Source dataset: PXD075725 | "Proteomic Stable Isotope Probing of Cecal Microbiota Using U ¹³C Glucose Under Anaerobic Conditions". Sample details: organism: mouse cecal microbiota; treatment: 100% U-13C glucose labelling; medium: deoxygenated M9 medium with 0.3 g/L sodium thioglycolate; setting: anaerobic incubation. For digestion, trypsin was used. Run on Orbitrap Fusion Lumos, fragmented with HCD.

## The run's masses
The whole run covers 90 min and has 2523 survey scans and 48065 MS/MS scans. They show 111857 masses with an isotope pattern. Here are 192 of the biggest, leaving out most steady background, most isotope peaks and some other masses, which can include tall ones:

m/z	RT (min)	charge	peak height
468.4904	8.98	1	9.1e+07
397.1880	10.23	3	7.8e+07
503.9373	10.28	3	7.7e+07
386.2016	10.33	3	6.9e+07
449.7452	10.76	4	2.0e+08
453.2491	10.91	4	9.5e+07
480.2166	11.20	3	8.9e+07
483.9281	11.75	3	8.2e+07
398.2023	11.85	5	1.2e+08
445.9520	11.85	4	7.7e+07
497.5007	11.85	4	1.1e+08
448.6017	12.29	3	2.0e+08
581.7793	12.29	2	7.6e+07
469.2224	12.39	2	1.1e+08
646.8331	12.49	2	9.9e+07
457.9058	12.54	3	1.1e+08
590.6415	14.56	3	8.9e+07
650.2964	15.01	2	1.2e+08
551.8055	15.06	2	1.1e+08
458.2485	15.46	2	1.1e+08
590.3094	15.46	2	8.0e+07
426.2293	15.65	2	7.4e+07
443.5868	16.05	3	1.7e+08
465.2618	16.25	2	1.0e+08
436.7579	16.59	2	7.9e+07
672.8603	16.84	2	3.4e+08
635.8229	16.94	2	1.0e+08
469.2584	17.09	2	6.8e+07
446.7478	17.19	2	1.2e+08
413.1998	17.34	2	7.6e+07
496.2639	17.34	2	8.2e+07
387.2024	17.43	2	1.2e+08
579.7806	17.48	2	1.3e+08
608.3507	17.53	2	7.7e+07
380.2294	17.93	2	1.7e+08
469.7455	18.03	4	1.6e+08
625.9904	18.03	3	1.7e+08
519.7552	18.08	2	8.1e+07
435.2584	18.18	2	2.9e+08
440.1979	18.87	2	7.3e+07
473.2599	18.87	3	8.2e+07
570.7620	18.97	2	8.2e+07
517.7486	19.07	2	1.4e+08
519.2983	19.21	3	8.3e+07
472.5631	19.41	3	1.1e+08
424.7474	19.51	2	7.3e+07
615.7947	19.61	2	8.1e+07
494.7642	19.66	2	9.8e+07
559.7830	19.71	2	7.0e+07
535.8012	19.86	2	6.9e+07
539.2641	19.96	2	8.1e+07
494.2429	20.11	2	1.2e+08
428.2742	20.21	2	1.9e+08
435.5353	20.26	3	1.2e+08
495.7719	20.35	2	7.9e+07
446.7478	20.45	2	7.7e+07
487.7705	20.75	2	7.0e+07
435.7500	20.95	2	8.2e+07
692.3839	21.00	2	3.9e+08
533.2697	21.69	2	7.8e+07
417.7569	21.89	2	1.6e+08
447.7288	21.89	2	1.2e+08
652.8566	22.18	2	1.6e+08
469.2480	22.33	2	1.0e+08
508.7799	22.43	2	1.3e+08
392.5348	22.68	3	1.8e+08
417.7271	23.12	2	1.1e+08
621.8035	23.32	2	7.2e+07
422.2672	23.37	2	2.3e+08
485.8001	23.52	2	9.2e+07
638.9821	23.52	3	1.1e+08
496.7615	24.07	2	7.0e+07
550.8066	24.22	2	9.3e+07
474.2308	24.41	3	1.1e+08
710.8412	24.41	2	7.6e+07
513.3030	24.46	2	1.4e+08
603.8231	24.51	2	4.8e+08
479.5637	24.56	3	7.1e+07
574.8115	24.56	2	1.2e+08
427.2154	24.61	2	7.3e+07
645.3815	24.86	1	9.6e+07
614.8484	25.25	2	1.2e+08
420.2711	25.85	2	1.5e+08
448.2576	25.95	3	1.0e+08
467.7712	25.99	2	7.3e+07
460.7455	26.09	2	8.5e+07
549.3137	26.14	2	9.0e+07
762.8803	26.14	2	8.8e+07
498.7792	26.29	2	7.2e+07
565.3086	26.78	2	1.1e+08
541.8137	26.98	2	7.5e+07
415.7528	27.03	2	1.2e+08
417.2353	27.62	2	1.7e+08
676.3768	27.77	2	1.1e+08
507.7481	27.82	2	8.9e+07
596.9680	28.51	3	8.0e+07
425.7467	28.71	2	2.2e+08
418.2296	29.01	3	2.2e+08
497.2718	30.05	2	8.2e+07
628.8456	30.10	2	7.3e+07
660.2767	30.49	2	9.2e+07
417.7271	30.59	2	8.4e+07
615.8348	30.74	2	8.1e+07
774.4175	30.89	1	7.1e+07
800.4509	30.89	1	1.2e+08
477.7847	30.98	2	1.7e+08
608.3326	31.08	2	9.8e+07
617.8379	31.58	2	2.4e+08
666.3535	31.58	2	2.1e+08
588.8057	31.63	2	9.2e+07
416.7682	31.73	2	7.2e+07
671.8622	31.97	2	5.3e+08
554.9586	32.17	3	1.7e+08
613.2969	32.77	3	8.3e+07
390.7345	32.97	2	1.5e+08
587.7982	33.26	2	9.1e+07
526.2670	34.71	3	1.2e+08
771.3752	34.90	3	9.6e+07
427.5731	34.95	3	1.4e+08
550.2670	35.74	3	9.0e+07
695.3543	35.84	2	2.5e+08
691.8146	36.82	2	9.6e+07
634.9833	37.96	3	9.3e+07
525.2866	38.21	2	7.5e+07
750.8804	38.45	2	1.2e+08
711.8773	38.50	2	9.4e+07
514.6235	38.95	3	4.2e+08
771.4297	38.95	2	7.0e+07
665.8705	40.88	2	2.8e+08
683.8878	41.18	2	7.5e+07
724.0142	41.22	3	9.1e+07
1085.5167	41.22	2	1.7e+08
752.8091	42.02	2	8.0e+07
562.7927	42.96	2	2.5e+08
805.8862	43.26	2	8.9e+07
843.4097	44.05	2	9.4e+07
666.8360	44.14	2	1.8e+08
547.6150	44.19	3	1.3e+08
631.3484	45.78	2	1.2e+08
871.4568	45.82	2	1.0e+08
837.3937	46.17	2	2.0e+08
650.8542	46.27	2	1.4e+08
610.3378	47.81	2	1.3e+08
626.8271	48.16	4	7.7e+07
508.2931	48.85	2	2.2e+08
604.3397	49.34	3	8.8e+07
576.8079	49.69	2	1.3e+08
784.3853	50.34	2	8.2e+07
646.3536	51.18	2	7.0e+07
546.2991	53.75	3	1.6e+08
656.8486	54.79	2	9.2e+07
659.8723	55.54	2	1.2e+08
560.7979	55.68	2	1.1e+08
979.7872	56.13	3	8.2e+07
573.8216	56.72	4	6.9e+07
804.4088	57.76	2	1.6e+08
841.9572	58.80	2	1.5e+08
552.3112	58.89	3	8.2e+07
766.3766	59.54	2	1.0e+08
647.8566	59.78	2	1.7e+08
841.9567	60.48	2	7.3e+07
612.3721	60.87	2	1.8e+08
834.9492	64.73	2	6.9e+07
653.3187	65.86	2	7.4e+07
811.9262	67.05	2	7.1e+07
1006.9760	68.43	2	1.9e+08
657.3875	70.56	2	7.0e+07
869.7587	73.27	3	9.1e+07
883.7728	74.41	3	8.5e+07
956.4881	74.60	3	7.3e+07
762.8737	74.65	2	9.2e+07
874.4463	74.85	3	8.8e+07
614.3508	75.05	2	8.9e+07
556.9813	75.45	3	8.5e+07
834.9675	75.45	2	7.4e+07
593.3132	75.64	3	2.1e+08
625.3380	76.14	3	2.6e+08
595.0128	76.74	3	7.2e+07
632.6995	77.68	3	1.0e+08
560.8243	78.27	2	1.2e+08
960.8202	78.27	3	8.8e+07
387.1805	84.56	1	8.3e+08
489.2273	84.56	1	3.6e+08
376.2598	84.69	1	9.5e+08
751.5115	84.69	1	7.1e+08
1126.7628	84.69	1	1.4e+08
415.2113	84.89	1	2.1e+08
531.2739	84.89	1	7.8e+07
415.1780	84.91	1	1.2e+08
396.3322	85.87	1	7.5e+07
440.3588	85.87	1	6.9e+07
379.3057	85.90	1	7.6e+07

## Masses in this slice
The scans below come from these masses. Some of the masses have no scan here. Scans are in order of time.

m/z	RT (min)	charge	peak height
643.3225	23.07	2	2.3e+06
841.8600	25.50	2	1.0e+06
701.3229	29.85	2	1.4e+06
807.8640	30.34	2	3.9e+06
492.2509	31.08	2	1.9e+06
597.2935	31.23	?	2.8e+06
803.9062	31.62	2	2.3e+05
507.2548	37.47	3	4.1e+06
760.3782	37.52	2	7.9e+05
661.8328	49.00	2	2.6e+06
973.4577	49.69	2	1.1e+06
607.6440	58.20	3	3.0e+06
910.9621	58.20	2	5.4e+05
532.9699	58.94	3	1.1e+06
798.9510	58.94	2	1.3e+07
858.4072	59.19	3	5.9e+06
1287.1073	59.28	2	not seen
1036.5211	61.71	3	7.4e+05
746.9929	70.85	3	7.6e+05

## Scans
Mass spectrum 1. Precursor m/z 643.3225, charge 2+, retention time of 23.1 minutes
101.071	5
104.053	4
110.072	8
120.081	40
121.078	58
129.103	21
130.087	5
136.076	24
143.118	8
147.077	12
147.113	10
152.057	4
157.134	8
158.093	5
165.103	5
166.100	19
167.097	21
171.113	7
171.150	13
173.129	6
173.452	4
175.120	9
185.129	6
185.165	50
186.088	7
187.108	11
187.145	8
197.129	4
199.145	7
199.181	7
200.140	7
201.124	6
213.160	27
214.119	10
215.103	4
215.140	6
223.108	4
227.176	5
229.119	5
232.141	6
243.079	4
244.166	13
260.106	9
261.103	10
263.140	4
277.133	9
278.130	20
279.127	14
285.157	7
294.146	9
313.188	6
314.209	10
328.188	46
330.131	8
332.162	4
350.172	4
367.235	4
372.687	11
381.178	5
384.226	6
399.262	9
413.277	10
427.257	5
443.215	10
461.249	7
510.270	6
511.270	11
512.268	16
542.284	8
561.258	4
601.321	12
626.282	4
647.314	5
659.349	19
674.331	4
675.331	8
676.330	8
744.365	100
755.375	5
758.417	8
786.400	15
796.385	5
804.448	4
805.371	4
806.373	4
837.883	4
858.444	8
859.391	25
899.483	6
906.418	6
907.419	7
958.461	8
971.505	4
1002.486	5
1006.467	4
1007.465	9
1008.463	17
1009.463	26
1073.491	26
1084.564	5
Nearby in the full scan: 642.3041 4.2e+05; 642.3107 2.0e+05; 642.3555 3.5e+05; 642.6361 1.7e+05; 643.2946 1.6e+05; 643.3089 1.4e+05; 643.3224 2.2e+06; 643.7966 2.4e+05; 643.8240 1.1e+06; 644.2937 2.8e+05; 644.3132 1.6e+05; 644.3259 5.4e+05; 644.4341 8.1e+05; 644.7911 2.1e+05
Identified fragments:
158.093 y1-NH3+
175.120 y1+
185.165 a2+
213.160 b2+
328.188 b3+
330.131 internal-DVD
372.687 y7++
399.262 a4+
427.257 b4+
443.215 internal-LDVD
461.249 y4+
542.284 b5+
647.314 y6+
744.365 y7+
859.391 y8+
958.461 y9+
1073.491 y10+
Ranking:
1) VLDVDPGEATNR | confident, 99%
Likely interfering peptide: VNADEVGGEALGR (2+, m/z 643.82): b2+ 214.119, y2+ 232.141, b3+ 285.157, y7+ 659.349, y8+ 758.417, y10+ 1002.486

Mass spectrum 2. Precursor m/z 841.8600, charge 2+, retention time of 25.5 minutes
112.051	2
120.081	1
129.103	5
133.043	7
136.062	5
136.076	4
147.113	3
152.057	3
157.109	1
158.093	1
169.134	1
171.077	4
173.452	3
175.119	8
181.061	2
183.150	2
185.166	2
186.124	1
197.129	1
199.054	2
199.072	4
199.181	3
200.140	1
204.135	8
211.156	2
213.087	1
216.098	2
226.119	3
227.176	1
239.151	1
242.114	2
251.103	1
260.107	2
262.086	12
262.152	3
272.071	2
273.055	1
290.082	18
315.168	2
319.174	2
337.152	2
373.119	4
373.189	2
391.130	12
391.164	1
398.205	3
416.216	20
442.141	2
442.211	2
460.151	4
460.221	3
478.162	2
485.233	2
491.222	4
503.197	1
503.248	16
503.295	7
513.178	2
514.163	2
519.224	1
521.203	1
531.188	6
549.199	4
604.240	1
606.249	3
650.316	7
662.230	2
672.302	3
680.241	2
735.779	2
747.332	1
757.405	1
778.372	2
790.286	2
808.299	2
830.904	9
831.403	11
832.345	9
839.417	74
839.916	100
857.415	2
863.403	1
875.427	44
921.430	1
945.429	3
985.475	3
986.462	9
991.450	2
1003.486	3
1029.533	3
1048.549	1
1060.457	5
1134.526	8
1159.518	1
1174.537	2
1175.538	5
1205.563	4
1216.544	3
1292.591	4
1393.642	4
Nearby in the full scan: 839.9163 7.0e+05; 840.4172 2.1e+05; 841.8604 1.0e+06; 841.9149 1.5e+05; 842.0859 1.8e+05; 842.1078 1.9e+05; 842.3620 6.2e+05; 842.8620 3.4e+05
Identified fragments:
120.081 immonium F
129.103 y1-H2O+
133.043 a1+
147.113 y1+
186.124 y2-H2O+
204.135 y2+
262.086 a2+
272.071 b2-H2O+
290.082 b2+
373.119 b3-H2O+
373.189 internal-PQF
391.130 b3+
391.164 internal-TSAM
398.205 y4-H2O+
416.216 y4+
460.151 b4-H2O+
460.221 internal-PQFS
478.162 b4+
485.233 y5-H2O+
503.248 y5+
521.203 a5+
531.188 b5-H2O+
549.199 b5+
650.316 y6+
662.230 b6-H2O+
672.302 internal-PQFSPD
680.241 b6+
778.372 y7+
790.286 b7-H2O+
808.299 b7+
857.415 y8-H2O+
875.427 y8+
985.475 y9-H2O+
986.462 y9-NH3+
1003.486 y9+
1134.526 y10+
1205.563 y11+
1292.591 y12+
1393.642 y13+
Ranking:
1) C(cam)ETSAMQPQFSPDGK | confident, 99%

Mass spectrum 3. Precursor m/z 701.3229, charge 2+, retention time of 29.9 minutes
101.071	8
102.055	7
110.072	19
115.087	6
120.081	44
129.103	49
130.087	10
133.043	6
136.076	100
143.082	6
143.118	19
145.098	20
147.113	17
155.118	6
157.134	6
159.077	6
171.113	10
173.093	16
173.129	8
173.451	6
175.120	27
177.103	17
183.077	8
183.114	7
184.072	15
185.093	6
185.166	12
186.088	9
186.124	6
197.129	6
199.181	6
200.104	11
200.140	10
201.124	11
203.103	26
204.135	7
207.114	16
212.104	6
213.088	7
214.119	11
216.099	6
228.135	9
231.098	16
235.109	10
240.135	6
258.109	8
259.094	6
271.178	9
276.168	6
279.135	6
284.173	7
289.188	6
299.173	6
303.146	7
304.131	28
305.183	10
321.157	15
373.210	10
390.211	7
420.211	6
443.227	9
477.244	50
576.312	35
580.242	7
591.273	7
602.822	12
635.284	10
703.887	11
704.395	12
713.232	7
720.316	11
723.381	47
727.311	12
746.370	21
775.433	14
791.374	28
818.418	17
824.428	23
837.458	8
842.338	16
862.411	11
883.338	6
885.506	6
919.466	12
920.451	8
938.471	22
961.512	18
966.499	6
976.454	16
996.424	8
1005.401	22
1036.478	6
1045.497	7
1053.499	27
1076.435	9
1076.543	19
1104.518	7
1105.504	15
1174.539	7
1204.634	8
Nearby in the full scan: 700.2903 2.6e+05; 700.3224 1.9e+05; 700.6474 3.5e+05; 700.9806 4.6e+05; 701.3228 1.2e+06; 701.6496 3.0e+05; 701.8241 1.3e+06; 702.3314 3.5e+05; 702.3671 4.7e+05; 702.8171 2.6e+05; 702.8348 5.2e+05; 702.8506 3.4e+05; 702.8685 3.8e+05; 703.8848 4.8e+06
Identified fragments:
120.081 immonium F
175.120 y1+
184.072 b3-H2O+
276.168 y2+
390.211 y3+
477.244 y4+
576.312 y5+
723.381 y6+
824.428 y7+
938.471 y8+
1036.478 y9-NH3+
1053.499 y9+
Ranking:
1) GSGFDNTFVSNTR | confident, 99%

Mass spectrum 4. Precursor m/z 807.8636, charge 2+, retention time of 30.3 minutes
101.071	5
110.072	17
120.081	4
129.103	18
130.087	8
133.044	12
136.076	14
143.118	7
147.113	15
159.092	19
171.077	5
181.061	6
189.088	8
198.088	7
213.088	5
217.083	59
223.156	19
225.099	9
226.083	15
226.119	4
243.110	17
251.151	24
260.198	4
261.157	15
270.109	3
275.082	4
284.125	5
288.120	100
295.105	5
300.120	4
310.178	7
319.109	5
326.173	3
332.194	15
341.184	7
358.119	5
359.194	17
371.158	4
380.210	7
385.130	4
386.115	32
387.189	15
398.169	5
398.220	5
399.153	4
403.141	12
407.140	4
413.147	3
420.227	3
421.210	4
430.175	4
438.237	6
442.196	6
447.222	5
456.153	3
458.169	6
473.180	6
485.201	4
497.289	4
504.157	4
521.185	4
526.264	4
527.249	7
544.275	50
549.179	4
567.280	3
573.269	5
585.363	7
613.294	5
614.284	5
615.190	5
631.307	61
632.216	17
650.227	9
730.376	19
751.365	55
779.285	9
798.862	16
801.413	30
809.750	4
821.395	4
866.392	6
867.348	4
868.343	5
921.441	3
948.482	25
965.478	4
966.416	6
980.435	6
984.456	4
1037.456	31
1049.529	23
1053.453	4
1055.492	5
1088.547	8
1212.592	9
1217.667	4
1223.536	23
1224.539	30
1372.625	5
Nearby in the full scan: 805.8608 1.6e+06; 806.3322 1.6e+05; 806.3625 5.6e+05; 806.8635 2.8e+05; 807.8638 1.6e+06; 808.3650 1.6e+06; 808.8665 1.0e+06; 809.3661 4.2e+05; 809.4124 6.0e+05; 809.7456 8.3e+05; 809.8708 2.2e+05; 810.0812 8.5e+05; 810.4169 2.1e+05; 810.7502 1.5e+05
Identified fragments:
101.071 a1+
120.081 immonium F
129.103 y1-H2O+
130.087 y1-NH3+
133.044 immonium C(cam)
136.076 immonium Y
147.113 y1+
225.099 b2-H2O+
226.083 b2-NH3+
243.110 b2+
261.157 y2+
284.125 internal-PDA
300.120 internal-SPD
332.194 y3+
371.158 internal-SPDA
385.130 b3-H2O+
386.115 b3-NH3+
398.169 internal-PDAN
403.141 b3+
447.222 y4+
526.264 y5-H2O+
527.249 y5-NH3+
544.275 y5+
549.179 b4-NH3+
613.294 y6-H2O+
614.284 y6-NH3+
631.307 y6+
650.227 b5-NH3+
730.376 y7+
798.862 precursor-H2O++
801.413 y8+
867.348 b7-H2O+
948.482 y9+
966.416 b8-H2O+
1049.529 y10+
1053.453 b9-H2O+
1212.592 y11+
1372.625 y12+
Ranking:
1) QNC(cam)YTFAVSPDANK | confident, 99%
Likely interfering peptide: TGC(cam)LEAYC(cam)SATGVAR (2+, m/z 808.36): b3+ 319.109, y8+ 821.395, y9+ 984.456, y10+ 1055.492

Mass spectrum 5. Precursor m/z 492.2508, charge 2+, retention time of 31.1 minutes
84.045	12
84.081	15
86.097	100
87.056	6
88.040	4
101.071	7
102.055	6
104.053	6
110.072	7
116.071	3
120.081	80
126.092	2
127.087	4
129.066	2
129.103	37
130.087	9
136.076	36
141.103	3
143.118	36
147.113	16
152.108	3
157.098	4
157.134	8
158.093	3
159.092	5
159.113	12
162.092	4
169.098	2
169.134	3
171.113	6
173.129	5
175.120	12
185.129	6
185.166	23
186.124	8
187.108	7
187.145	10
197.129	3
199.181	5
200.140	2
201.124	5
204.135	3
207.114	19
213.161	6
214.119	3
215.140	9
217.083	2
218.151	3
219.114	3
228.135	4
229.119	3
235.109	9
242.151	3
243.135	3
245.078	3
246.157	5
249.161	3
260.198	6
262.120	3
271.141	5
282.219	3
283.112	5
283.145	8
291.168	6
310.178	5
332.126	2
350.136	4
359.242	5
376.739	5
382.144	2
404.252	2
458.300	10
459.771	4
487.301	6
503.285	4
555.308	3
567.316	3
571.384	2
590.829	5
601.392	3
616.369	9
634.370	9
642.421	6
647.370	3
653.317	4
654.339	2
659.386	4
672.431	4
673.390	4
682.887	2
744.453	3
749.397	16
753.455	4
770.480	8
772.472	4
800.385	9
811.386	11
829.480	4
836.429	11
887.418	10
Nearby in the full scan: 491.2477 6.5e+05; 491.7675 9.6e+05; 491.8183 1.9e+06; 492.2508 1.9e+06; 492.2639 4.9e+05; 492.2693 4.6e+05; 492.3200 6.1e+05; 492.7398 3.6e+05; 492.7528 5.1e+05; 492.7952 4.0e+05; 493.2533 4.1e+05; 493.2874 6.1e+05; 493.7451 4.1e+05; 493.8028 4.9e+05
Identified fragments:
84.045 immonium Q-NH3
86.097 immonium L/I
88.040 immonium D
101.071 immonium Q
120.081 immonium F
158.093 y1-NH3+
175.120 y1+
207.114 a2+
235.109 b2+
246.157 y2+
332.126 b3-H2O+
350.136 b3+
359.242 y3+
487.301 y4+
634.370 y5+
749.397 y6+
836.429 y7+
Ranking:
1) FSDFQIAR | probable, 95%

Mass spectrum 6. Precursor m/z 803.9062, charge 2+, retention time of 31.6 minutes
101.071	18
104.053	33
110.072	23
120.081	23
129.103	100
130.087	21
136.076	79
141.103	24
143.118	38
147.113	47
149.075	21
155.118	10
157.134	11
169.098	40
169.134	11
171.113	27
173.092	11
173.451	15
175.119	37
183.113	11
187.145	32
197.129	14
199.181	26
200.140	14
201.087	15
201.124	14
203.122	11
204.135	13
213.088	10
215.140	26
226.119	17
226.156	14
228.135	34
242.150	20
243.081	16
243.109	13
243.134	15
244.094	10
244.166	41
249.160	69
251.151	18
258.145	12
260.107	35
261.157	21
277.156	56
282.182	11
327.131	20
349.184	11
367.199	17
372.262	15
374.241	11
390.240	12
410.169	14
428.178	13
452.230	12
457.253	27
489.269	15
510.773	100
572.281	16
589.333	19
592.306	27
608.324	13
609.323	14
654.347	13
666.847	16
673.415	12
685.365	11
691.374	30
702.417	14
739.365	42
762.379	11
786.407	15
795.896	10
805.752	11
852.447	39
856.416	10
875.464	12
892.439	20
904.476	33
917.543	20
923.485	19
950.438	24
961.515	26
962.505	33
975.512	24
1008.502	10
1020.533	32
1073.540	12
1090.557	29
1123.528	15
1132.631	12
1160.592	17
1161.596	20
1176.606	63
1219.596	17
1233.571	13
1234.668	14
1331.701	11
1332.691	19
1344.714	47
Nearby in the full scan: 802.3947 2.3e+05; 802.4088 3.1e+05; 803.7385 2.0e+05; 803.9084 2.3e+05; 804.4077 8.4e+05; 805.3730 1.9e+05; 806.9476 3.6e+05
Identified fragments:
101.071 immonium Q
129.103 y1-H2O+
130.087 y1-NH3+
136.076 immonium Y
147.113 y1+
226.119 b2-NH3+
261.157 y2+
374.241 y3+
489.269 y4+
856.416 b8+
1008.502 y9+
1123.528 y10+
1219.596 y11-NH3+
1233.571 b11+
Ranking:
1) KNQIDAADYVDLNK | probable, 90%

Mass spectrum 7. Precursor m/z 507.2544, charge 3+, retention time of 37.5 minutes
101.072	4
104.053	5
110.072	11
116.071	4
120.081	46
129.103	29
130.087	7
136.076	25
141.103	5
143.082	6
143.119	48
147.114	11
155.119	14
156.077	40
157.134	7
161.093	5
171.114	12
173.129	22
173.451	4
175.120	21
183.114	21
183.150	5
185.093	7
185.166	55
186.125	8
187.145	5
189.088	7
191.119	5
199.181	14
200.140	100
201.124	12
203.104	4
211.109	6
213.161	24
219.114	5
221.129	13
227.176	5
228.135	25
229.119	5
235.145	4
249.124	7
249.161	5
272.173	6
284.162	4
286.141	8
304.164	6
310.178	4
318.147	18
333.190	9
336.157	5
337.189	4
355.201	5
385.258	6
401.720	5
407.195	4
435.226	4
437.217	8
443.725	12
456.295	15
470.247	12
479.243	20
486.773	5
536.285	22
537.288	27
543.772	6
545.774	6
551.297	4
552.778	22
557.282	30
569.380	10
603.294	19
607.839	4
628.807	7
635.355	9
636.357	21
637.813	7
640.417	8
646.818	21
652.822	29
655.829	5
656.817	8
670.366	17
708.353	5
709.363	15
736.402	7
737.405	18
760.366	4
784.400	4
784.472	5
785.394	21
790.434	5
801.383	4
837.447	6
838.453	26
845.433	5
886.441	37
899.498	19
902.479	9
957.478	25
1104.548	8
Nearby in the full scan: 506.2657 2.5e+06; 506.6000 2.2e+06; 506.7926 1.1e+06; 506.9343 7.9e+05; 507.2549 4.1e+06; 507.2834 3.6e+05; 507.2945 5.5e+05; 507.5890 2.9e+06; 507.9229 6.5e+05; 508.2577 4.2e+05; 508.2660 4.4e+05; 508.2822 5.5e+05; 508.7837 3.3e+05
Identified fragments:
110.072 immonium H
120.081 immonium F
175.120 y1+
200.140 a2+
211.109 b2-NH3+
228.135 b2+
318.147 internal-STF-H2O
333.190 y3+
336.157 internal-STF
407.195 internal-STFA
443.725 y8++
470.247 y4+
479.243 y9++
543.772 y10-H2O++
552.778 y10++
557.282 y5+
628.807 b12-H2O++
637.813 b12++
646.818 y12++
670.366 y6+
785.394 y7+
886.441 y8+
957.478 y9+
1104.548 y10+
Ranking:
1) NLSTFATDISHSAR | confident, 99%

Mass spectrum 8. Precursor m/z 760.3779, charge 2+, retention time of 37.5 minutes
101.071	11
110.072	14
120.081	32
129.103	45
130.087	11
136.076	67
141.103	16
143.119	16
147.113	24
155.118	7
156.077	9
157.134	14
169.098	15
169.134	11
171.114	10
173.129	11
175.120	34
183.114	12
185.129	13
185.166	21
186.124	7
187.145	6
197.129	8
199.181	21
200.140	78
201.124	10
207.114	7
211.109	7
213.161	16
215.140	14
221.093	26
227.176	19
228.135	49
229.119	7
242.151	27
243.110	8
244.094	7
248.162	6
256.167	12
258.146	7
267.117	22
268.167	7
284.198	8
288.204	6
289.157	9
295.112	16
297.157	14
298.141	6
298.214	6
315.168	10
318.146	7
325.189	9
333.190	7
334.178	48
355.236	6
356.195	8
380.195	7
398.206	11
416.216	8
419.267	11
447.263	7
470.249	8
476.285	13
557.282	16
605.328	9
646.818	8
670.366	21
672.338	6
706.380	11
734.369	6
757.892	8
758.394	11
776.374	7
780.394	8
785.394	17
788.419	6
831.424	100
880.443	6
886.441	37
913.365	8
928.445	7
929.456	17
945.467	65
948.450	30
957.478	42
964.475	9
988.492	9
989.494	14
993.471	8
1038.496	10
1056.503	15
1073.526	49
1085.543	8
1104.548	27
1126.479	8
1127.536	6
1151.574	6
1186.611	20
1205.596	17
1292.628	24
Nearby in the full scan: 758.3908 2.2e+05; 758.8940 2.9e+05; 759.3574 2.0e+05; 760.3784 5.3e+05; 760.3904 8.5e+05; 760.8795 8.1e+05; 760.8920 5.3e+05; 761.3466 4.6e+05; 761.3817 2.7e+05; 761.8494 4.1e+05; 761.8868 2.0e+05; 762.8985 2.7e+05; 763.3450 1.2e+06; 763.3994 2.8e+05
The same neutral mass as scan 7, at another charge and at about the same time. Recurring here: scan 7's y4+, y5+, y6+, y7+, y8+, y9+, y10+ and y12++.
Identified fragments:
110.072 immonium H
120.081 immonium F
175.120 y1+
200.140 a2+
211.109 b2-NH3+
228.135 b2+
297.157 b3-H2O+
298.141 b3-NH3+
315.168 b3+
333.190 y3+
398.206 b4-H2O+
416.216 b4+
470.249 y4+
557.282 y5+
646.818 y12++
670.366 y6+
785.394 y7+
886.441 y8+
945.467 b9-H2O+
957.478 y9+
1104.548 y10+
1205.596 y11+
1292.628 y12+
Ranking:
1) NLSTFATDISHSAR | confident, 99%
Likely interfering peptide: YGIIQNPEETSIR (2+, m/z 760.39): b2+ 221.093, y2+ 288.204, b3+ 334.178, b4+ 447.263, y4+ 476.285, y5+ 605.328, y6+ 734.369, y7+ 831.424, y9+ 1073.526, y10+ 1186.611

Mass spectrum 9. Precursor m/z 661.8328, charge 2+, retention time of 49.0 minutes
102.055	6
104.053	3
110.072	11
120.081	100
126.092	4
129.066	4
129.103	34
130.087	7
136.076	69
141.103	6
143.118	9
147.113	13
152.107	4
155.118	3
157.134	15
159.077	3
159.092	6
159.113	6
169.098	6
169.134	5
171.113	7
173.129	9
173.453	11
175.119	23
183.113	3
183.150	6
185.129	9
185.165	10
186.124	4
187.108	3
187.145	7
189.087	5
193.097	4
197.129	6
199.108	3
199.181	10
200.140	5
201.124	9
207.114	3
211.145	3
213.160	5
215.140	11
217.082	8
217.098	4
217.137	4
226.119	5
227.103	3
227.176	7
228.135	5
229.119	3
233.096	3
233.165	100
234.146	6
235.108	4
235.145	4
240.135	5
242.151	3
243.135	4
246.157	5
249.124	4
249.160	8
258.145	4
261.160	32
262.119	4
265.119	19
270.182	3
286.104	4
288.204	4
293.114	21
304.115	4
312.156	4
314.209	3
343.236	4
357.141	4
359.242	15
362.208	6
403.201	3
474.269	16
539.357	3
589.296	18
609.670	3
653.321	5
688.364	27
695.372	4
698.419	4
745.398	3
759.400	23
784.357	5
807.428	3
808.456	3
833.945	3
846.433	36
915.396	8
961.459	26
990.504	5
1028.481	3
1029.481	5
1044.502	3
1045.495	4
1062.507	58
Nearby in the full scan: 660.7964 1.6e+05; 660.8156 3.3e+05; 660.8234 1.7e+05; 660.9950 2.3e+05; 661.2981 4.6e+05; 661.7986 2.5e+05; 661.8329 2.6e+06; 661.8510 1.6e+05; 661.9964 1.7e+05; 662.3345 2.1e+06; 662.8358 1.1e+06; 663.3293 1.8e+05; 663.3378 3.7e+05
Identified fragments:
120.081 immonium F
143.118 internal-AV-CO
157.134 internal-LA-CO
159.077 internal-SA
171.113 internal-AV
175.119 y1+
185.129 internal-LA
187.145 internal-LT-CO
189.087 internal-TD-CO
197.129 internal-LT-H2O
201.124 internal-DL-CO
215.140 internal-LT
217.082 internal-TD
229.119 internal-DL
233.165 a2+
240.135 internal-SAV-H2O
246.157 y2+
258.145 internal-SAV
261.160 b2+
286.104 internal-TDS-H2O
304.115 internal-TDS
359.242 y3+
362.208 b3+
474.269 y4+
589.296 y5+
653.321 precursor-NH3++
688.364 y6+
759.400 y7+
846.433 y8+
961.459 y9+
1044.502 y10-H2O+
1062.507 y10+
Ranking:
1) FLTDSAVDDLAR | confident, 99%

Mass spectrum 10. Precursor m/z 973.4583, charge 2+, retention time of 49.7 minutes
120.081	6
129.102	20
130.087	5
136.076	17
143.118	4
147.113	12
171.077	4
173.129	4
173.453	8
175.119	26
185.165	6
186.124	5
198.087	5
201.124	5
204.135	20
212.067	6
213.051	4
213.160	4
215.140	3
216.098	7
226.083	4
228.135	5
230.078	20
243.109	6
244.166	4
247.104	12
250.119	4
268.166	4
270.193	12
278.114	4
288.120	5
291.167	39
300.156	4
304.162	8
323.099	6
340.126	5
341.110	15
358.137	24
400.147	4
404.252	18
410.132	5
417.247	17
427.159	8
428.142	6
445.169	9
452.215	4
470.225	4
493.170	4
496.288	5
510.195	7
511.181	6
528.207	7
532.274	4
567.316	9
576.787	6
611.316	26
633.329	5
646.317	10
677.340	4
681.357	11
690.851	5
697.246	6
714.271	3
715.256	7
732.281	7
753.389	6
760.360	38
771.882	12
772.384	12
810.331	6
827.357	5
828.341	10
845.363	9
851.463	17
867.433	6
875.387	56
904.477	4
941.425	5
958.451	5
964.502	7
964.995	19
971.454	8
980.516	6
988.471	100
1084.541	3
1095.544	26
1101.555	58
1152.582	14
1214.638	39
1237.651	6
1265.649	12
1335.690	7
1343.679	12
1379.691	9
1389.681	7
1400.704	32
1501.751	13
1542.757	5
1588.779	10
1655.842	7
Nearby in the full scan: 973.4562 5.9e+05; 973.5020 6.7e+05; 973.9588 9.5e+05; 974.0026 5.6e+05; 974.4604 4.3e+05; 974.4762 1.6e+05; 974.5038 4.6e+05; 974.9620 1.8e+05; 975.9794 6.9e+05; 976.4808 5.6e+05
Identified fragments:
175.119 y1+
198.087 internal-QS-H2O
212.067 b2-H2O+
213.051 b2-NH3+
216.098 internal-QS
230.078 b2+
243.109 internal-NQ
288.120 internal-TGE
300.156 internal-GEL
304.162 y2+
340.126 b3-H2O+
341.110 b3-NH3+
358.137 b3+
417.247 y3+
427.159 b4-H2O+
428.142 b4-NH3+
445.169 b4+
528.207 b5-H2O+
532.274 y4+
646.317 y5+
714.271 b7-H2O+
715.256 b7-NH3+
732.281 b7+
760.360 y6+
827.357 b8-H2O+
828.341 b8-NH3+
845.363 b8+
875.387 y7+
941.425 b9-NH3+
958.451 b9+
971.454 y8-NH3+
988.471 y8+
1101.555 y9+
1214.638 y10+
1343.679 y11+
1400.704 y12+
1501.751 y13+
1588.779 y14+
Ranking:
1) DNQSTGELILDNNDLER | confident, 99%
Likely interfering peptide: RIPEDAANLDGINYLSGK (2+, m/z 973.50): y1+ 147.113, y2+ 204.135, b2+ 270.193, y3+ 291.167, y4+ 404.252, b4+ 496.288, y5+ 567.316, b5+ 611.316, y6+ 681.357, b7+ 753.389, y8+ 851.463, b8+ 867.433, b9+ 980.516, b10+ 1095.544, b12+ 1265.649, y13+ 1335.690, b13+ 1379.691, b14+ 1542.757, b15+ 1655.842

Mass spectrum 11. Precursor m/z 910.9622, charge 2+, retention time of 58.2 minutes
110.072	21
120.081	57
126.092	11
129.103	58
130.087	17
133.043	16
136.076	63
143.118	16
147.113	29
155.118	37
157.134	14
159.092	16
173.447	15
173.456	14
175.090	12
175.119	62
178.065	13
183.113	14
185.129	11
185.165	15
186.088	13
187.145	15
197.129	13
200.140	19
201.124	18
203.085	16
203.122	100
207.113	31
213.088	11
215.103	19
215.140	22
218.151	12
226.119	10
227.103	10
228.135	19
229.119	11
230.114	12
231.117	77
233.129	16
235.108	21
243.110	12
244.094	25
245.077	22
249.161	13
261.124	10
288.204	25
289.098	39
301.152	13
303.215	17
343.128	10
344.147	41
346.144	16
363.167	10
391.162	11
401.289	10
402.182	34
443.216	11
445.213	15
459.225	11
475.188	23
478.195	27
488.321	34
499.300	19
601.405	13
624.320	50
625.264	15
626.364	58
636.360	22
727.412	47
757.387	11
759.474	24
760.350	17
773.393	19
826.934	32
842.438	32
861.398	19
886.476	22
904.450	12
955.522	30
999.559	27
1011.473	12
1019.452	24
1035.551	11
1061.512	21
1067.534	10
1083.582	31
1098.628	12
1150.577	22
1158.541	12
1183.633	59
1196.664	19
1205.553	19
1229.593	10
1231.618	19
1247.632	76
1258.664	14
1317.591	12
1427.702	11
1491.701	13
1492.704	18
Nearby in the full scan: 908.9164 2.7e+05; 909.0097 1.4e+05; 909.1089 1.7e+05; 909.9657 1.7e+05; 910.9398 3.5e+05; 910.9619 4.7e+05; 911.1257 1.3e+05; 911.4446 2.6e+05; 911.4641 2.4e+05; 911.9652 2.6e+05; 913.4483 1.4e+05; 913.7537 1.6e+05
Identified fragments:
120.081 immonium F
175.119 y1+
207.113 a2+
235.108 b2+
303.215 y2+
346.144 b3-NH3+
363.167 b3+
391.162 internal-FQD
478.195 b4+
625.264 b5+
626.364 y5+
727.412 y6+
842.438 y7+
955.522 y8+
1083.582 y9+
1196.664 y10+
Ranking:
1) SFQDFLQLDTPPEKR | confident, 99%
Likely interfering peptide: VMVDEPDEM(ox)SAISILR (2+, m/z 910.94): b2+ 231.117, y2+ 288.204, y3+ 401.289, b4+ 445.213, y4+ 488.321, y5+ 601.405, y7+ 759.474, y9+ 1035.551, y10+ 1150.577, y11+ 1247.632, y13+ 1491.701

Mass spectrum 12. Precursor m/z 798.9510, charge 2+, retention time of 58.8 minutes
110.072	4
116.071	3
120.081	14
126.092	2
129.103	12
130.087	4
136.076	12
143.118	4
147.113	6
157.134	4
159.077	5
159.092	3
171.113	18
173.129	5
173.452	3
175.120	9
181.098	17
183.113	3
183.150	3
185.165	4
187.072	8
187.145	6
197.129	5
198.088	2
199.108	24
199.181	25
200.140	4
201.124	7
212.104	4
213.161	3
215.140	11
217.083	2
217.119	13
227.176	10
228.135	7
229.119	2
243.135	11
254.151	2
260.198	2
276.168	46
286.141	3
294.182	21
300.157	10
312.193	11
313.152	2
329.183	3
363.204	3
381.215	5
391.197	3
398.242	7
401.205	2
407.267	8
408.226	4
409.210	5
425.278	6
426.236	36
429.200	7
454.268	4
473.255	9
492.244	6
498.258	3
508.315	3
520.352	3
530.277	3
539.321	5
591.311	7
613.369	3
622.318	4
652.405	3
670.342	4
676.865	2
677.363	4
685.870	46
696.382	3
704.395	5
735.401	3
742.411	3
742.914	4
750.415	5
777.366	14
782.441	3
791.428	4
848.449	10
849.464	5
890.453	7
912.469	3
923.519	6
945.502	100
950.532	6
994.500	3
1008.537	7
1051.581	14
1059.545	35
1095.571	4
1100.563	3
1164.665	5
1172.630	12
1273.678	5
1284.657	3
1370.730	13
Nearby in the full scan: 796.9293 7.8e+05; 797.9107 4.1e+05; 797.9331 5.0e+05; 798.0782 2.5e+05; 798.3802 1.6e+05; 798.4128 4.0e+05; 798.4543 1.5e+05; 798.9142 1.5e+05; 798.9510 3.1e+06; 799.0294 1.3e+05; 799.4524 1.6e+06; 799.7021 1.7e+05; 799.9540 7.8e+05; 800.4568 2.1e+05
Identified fragments:
171.113 internal-PT-CO
173.129 internal-SI-CO
175.120 y1+
181.098 internal-PT-H2O
183.113 internal-SI-H2O
185.165 internal-IV-CO
187.145 internal-TL-CO
197.129 internal-TL-H2O
199.108 internal-PT
199.181 a2+
200.140 internal-LN-CO
201.124 internal-SI
212.104 internal-NP
213.161 internal-IV
215.140 internal-TL
217.083 internal-TD
227.176 b2+
228.135 internal-LN
276.168 y2+
294.182 internal-LPT-H2O
312.193 internal-LPT
329.183 internal-TLN
391.197 y3+
407.267 b4-H2O+
425.278 b4+
426.236 internal-PTLN
454.268 internal-PGSIV
473.255 y9++
492.244 y4+
520.352 b5-H2O+
530.277 y10++
591.311 y5+
652.405 b6+
676.865 y13-H2O++
677.363 y13-NH3++
685.870 y13++
704.395 y6+
742.411 y14++
742.914 y14++ iso1
791.428 y7+
848.449 y8+
945.502 y9+
1059.545 y10+
1172.630 y11+
1273.678 y12+
1370.730 y13+
Ranking:
1) ILPTLNPGSIVTDTR | confident, 99%

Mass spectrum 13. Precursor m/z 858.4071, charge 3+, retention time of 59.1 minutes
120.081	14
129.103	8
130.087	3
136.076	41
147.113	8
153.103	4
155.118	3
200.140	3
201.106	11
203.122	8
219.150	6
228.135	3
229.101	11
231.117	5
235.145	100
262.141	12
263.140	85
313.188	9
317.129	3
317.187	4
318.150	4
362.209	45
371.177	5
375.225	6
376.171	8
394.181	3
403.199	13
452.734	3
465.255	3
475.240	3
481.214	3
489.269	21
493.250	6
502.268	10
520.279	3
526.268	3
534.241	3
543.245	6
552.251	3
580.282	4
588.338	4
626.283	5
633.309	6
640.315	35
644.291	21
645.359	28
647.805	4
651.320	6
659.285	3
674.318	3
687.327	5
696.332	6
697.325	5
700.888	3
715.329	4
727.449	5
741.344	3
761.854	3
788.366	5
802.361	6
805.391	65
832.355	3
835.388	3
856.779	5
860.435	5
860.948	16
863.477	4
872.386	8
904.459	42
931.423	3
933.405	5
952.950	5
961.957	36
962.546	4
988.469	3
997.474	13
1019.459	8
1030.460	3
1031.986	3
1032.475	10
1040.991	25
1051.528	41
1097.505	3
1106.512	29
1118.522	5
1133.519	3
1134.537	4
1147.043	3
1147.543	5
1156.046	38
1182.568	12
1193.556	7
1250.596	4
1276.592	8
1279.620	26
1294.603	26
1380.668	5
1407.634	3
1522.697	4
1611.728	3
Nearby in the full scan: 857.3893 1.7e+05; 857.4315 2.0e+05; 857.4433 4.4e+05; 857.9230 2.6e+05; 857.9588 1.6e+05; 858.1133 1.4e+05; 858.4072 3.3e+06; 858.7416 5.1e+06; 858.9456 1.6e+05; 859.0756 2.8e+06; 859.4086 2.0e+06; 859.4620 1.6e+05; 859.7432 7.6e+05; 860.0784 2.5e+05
Identified fragments:
120.081 immonium F
129.103 y1-H2O+
130.087 y1-NH3+
136.076 immonium Y
147.113 y1+
200.140 internal-NL-CO
201.106 internal-PM-CO
203.122 internal-VM-CO
228.135 internal-NL
229.101 internal-PM
231.117 internal-VM
235.145 a2+
262.141 y2+
263.140 b2+
313.188 internal-PSK
317.129 internal-VC(cam)G
318.150 internal-VMS
362.209 b3+
375.225 y3+
376.171 internal-PMF
403.199 y7++
452.734 y8++
465.255 a4+
475.240 b4-H2O+
489.269 y4+
493.250 b4+
526.268 y9++
543.245 internal-PSKDD
580.282 b5+
588.338 y5+
633.309 b6-H2O+
640.315 y11++
644.291 internal-PSKDDT
645.359 y6+
647.805 b12++
651.320 b6+
687.327 b13-H2O++
696.332 b13++
761.854 b14++
788.366 y7-NH3+
805.391 y7+
904.459 y8+
952.950 y17-H2O++
961.957 y17++
988.469 y18-H2O++
997.474 y18++
1031.986 y19-H2O++
1032.475 y19-NH3++
1040.991 y19++
1051.528 y9+
1097.505 y20-H2O++
1106.512 y20++
1147.043 y21-H2O++
1147.543 b21-H2O++
1156.046 y21++
1182.568 y10+
1193.556 b11+
1276.592 b12-H2O+
1279.620 y11+
1294.603 b12+
1380.668 y12+
1522.697 b14+
Ranking:
1) YVVMSAPSKDDTPMFVC(cam)GVNLDK | confident, 99%

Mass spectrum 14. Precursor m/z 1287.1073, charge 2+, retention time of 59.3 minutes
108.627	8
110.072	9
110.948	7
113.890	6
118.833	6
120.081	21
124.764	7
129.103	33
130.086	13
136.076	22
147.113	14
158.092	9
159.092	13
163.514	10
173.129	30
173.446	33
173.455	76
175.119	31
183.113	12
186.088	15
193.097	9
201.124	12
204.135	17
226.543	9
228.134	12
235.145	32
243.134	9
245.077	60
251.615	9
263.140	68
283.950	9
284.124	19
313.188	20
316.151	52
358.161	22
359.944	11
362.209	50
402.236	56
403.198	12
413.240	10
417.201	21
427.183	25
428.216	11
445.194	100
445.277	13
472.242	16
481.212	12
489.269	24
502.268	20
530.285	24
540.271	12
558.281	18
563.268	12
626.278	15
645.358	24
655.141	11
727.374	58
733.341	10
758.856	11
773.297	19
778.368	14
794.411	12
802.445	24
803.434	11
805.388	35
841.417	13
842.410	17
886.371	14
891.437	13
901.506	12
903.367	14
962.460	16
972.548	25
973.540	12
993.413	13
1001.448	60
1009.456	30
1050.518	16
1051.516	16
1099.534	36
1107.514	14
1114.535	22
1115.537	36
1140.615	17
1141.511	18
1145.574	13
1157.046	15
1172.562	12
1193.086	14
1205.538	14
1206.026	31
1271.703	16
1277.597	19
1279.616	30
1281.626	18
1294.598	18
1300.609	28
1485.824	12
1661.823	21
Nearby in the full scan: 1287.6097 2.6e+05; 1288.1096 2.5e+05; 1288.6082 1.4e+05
The same neutral mass as scan 13, at another charge and at about the same time. The peaks in common include that scan's b2+, b3+, b12+, y1+, y4+, y6+, y7+ and y11+.
Identified fragments:
120.081 immonium F
129.103 y1-H2O+
130.086 y1-NH3+
136.076 immonium Y
147.113 y1+
235.145 a2+
263.140 b2+
362.209 b3+
472.242 y4-NH3+
489.269 y4+
645.358 y6+
805.388 y7+
1205.538 b22-NH3++
1279.616 y11+
1294.598 b12+
Ranking:
1) YVVMSAPSKDDTPMFVC(cam)GVNLDK | probable, 90%

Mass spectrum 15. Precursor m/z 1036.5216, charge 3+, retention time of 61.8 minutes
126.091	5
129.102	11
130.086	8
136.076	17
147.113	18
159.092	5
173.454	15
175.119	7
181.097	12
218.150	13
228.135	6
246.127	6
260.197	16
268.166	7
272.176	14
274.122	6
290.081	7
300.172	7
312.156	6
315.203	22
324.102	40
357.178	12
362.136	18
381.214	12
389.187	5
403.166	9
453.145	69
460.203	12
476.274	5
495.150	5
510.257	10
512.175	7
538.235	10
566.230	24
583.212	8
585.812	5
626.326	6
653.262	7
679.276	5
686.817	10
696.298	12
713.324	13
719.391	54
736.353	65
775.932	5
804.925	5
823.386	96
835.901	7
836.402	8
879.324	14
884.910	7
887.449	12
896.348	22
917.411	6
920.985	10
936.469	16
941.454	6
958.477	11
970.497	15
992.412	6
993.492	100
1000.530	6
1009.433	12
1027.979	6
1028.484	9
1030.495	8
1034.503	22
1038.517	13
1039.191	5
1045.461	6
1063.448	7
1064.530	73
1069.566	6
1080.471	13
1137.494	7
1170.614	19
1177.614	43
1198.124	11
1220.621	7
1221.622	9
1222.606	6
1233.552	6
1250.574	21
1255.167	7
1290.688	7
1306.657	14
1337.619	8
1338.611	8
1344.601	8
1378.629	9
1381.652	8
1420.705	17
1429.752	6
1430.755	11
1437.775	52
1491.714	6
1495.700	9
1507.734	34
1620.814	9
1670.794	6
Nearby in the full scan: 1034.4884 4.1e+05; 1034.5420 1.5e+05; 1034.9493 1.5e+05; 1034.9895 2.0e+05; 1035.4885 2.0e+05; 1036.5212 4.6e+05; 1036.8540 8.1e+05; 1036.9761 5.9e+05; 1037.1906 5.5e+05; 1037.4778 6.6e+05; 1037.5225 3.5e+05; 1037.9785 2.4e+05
Identified fragments:
129.102 y1-H2O+
130.086 y1-NH3+
147.113 y1+
260.197 y2+
476.274 y4+
512.175 b6-NH3+
583.212 b7-NH3+
585.812 y11++
696.298 b8-NH3+
713.324 b8+
719.391 y14++
775.932 y15++
917.411 b10+
970.497 y9+
1069.566 y10+
1170.614 y11+
1198.124 y24++
1437.775 y14+
1670.794 b18+
Ranking:
1) GGNNGEALGFQGGNVANIPGITVSNGHVTDIK | probable, 90%

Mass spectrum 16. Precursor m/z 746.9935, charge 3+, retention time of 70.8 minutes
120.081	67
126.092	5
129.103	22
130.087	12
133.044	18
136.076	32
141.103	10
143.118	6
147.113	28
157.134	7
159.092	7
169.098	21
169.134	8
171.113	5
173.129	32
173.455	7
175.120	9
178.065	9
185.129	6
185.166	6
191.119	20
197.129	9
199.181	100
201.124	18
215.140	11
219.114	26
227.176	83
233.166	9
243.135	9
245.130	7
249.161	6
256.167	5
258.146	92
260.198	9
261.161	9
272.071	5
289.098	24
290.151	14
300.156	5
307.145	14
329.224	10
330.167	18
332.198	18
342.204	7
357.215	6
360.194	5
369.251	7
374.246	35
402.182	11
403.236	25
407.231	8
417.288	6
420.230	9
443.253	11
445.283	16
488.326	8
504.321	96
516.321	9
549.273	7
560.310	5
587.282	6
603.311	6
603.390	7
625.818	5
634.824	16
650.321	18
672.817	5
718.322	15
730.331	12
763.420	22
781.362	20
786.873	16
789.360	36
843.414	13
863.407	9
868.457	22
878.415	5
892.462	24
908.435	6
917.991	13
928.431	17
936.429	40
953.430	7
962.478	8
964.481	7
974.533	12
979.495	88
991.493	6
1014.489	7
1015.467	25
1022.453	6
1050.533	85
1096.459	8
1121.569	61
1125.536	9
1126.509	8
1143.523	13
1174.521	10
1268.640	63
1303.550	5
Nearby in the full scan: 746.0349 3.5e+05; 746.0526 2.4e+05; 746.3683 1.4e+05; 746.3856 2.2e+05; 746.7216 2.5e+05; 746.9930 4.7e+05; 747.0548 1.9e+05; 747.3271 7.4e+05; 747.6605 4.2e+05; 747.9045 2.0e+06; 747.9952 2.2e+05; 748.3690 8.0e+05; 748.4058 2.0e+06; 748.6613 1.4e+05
Identified fragments:
120.081 immonium F
129.103 y1-H2O+
130.087 y1-NH3+
133.044 immonium C(cam)
147.113 y1+
307.145 y2+
420.230 y3+
549.273 y4+
587.282 b5+
650.321 y5+
718.322 b6+
781.362 y6+
789.360 b7+
908.435 a8+
928.431 y7+
936.429 b8+
1015.467 y8+
1096.459 b9+
1143.523 y9+
1303.550 y10+
Ranking:
1) SDREVMAFC(cam)QSFMTELC(cam)K | confident, 99%
Likely interfering peptide: ILFAASEC(cam)VPFIK (2+, m/z 747.90): b2+ 227.176, y2+ 260.198, b3+ 374.246, b4+ 445.283, y4+ 504.321, b5+ 516.321, y5+ 603.390, y6+ 763.420, y7+ 892.462, y8+ 979.495, b9+ 991.493, y9+ 1050.533, y10+ 1121.569, y11+ 1268.640

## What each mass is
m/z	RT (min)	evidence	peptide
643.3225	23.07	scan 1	VLDVDPGEATNR
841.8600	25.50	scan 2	C(cam)ETSAMQPQFSPDGK
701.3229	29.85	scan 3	GSGFDNTFVSNTR
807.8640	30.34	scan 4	QNC(cam)YTFAVSPDANK
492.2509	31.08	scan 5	FSDFQIAR
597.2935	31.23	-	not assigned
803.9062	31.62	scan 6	KNQIDAADYVDLNK
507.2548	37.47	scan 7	NLSTFATDISHSAR
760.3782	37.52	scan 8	NLSTFATDISHSAR
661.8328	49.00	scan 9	FLTDSAVDDLAR
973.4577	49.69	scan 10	DNQSTGELILDNNDLER
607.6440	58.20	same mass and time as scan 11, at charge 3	SFQDFLQLDTPPEKR
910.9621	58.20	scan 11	SFQDFLQLDTPPEKR
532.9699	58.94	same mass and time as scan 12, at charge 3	ILPTLNPGSIVTDTR
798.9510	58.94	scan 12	ILPTLNPGSIVTDTR
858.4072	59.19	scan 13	YVVMSAPSKDDTPMFVC(cam)GVNLDK
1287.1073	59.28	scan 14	YVVMSAPSKDDTPMFVC(cam)GVNLDK
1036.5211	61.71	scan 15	GGNNGEALGFQGGNVANIPGITVSNGHVTDIK
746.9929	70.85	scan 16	SDREVMAFC(cam)QSFMTELC(cam)K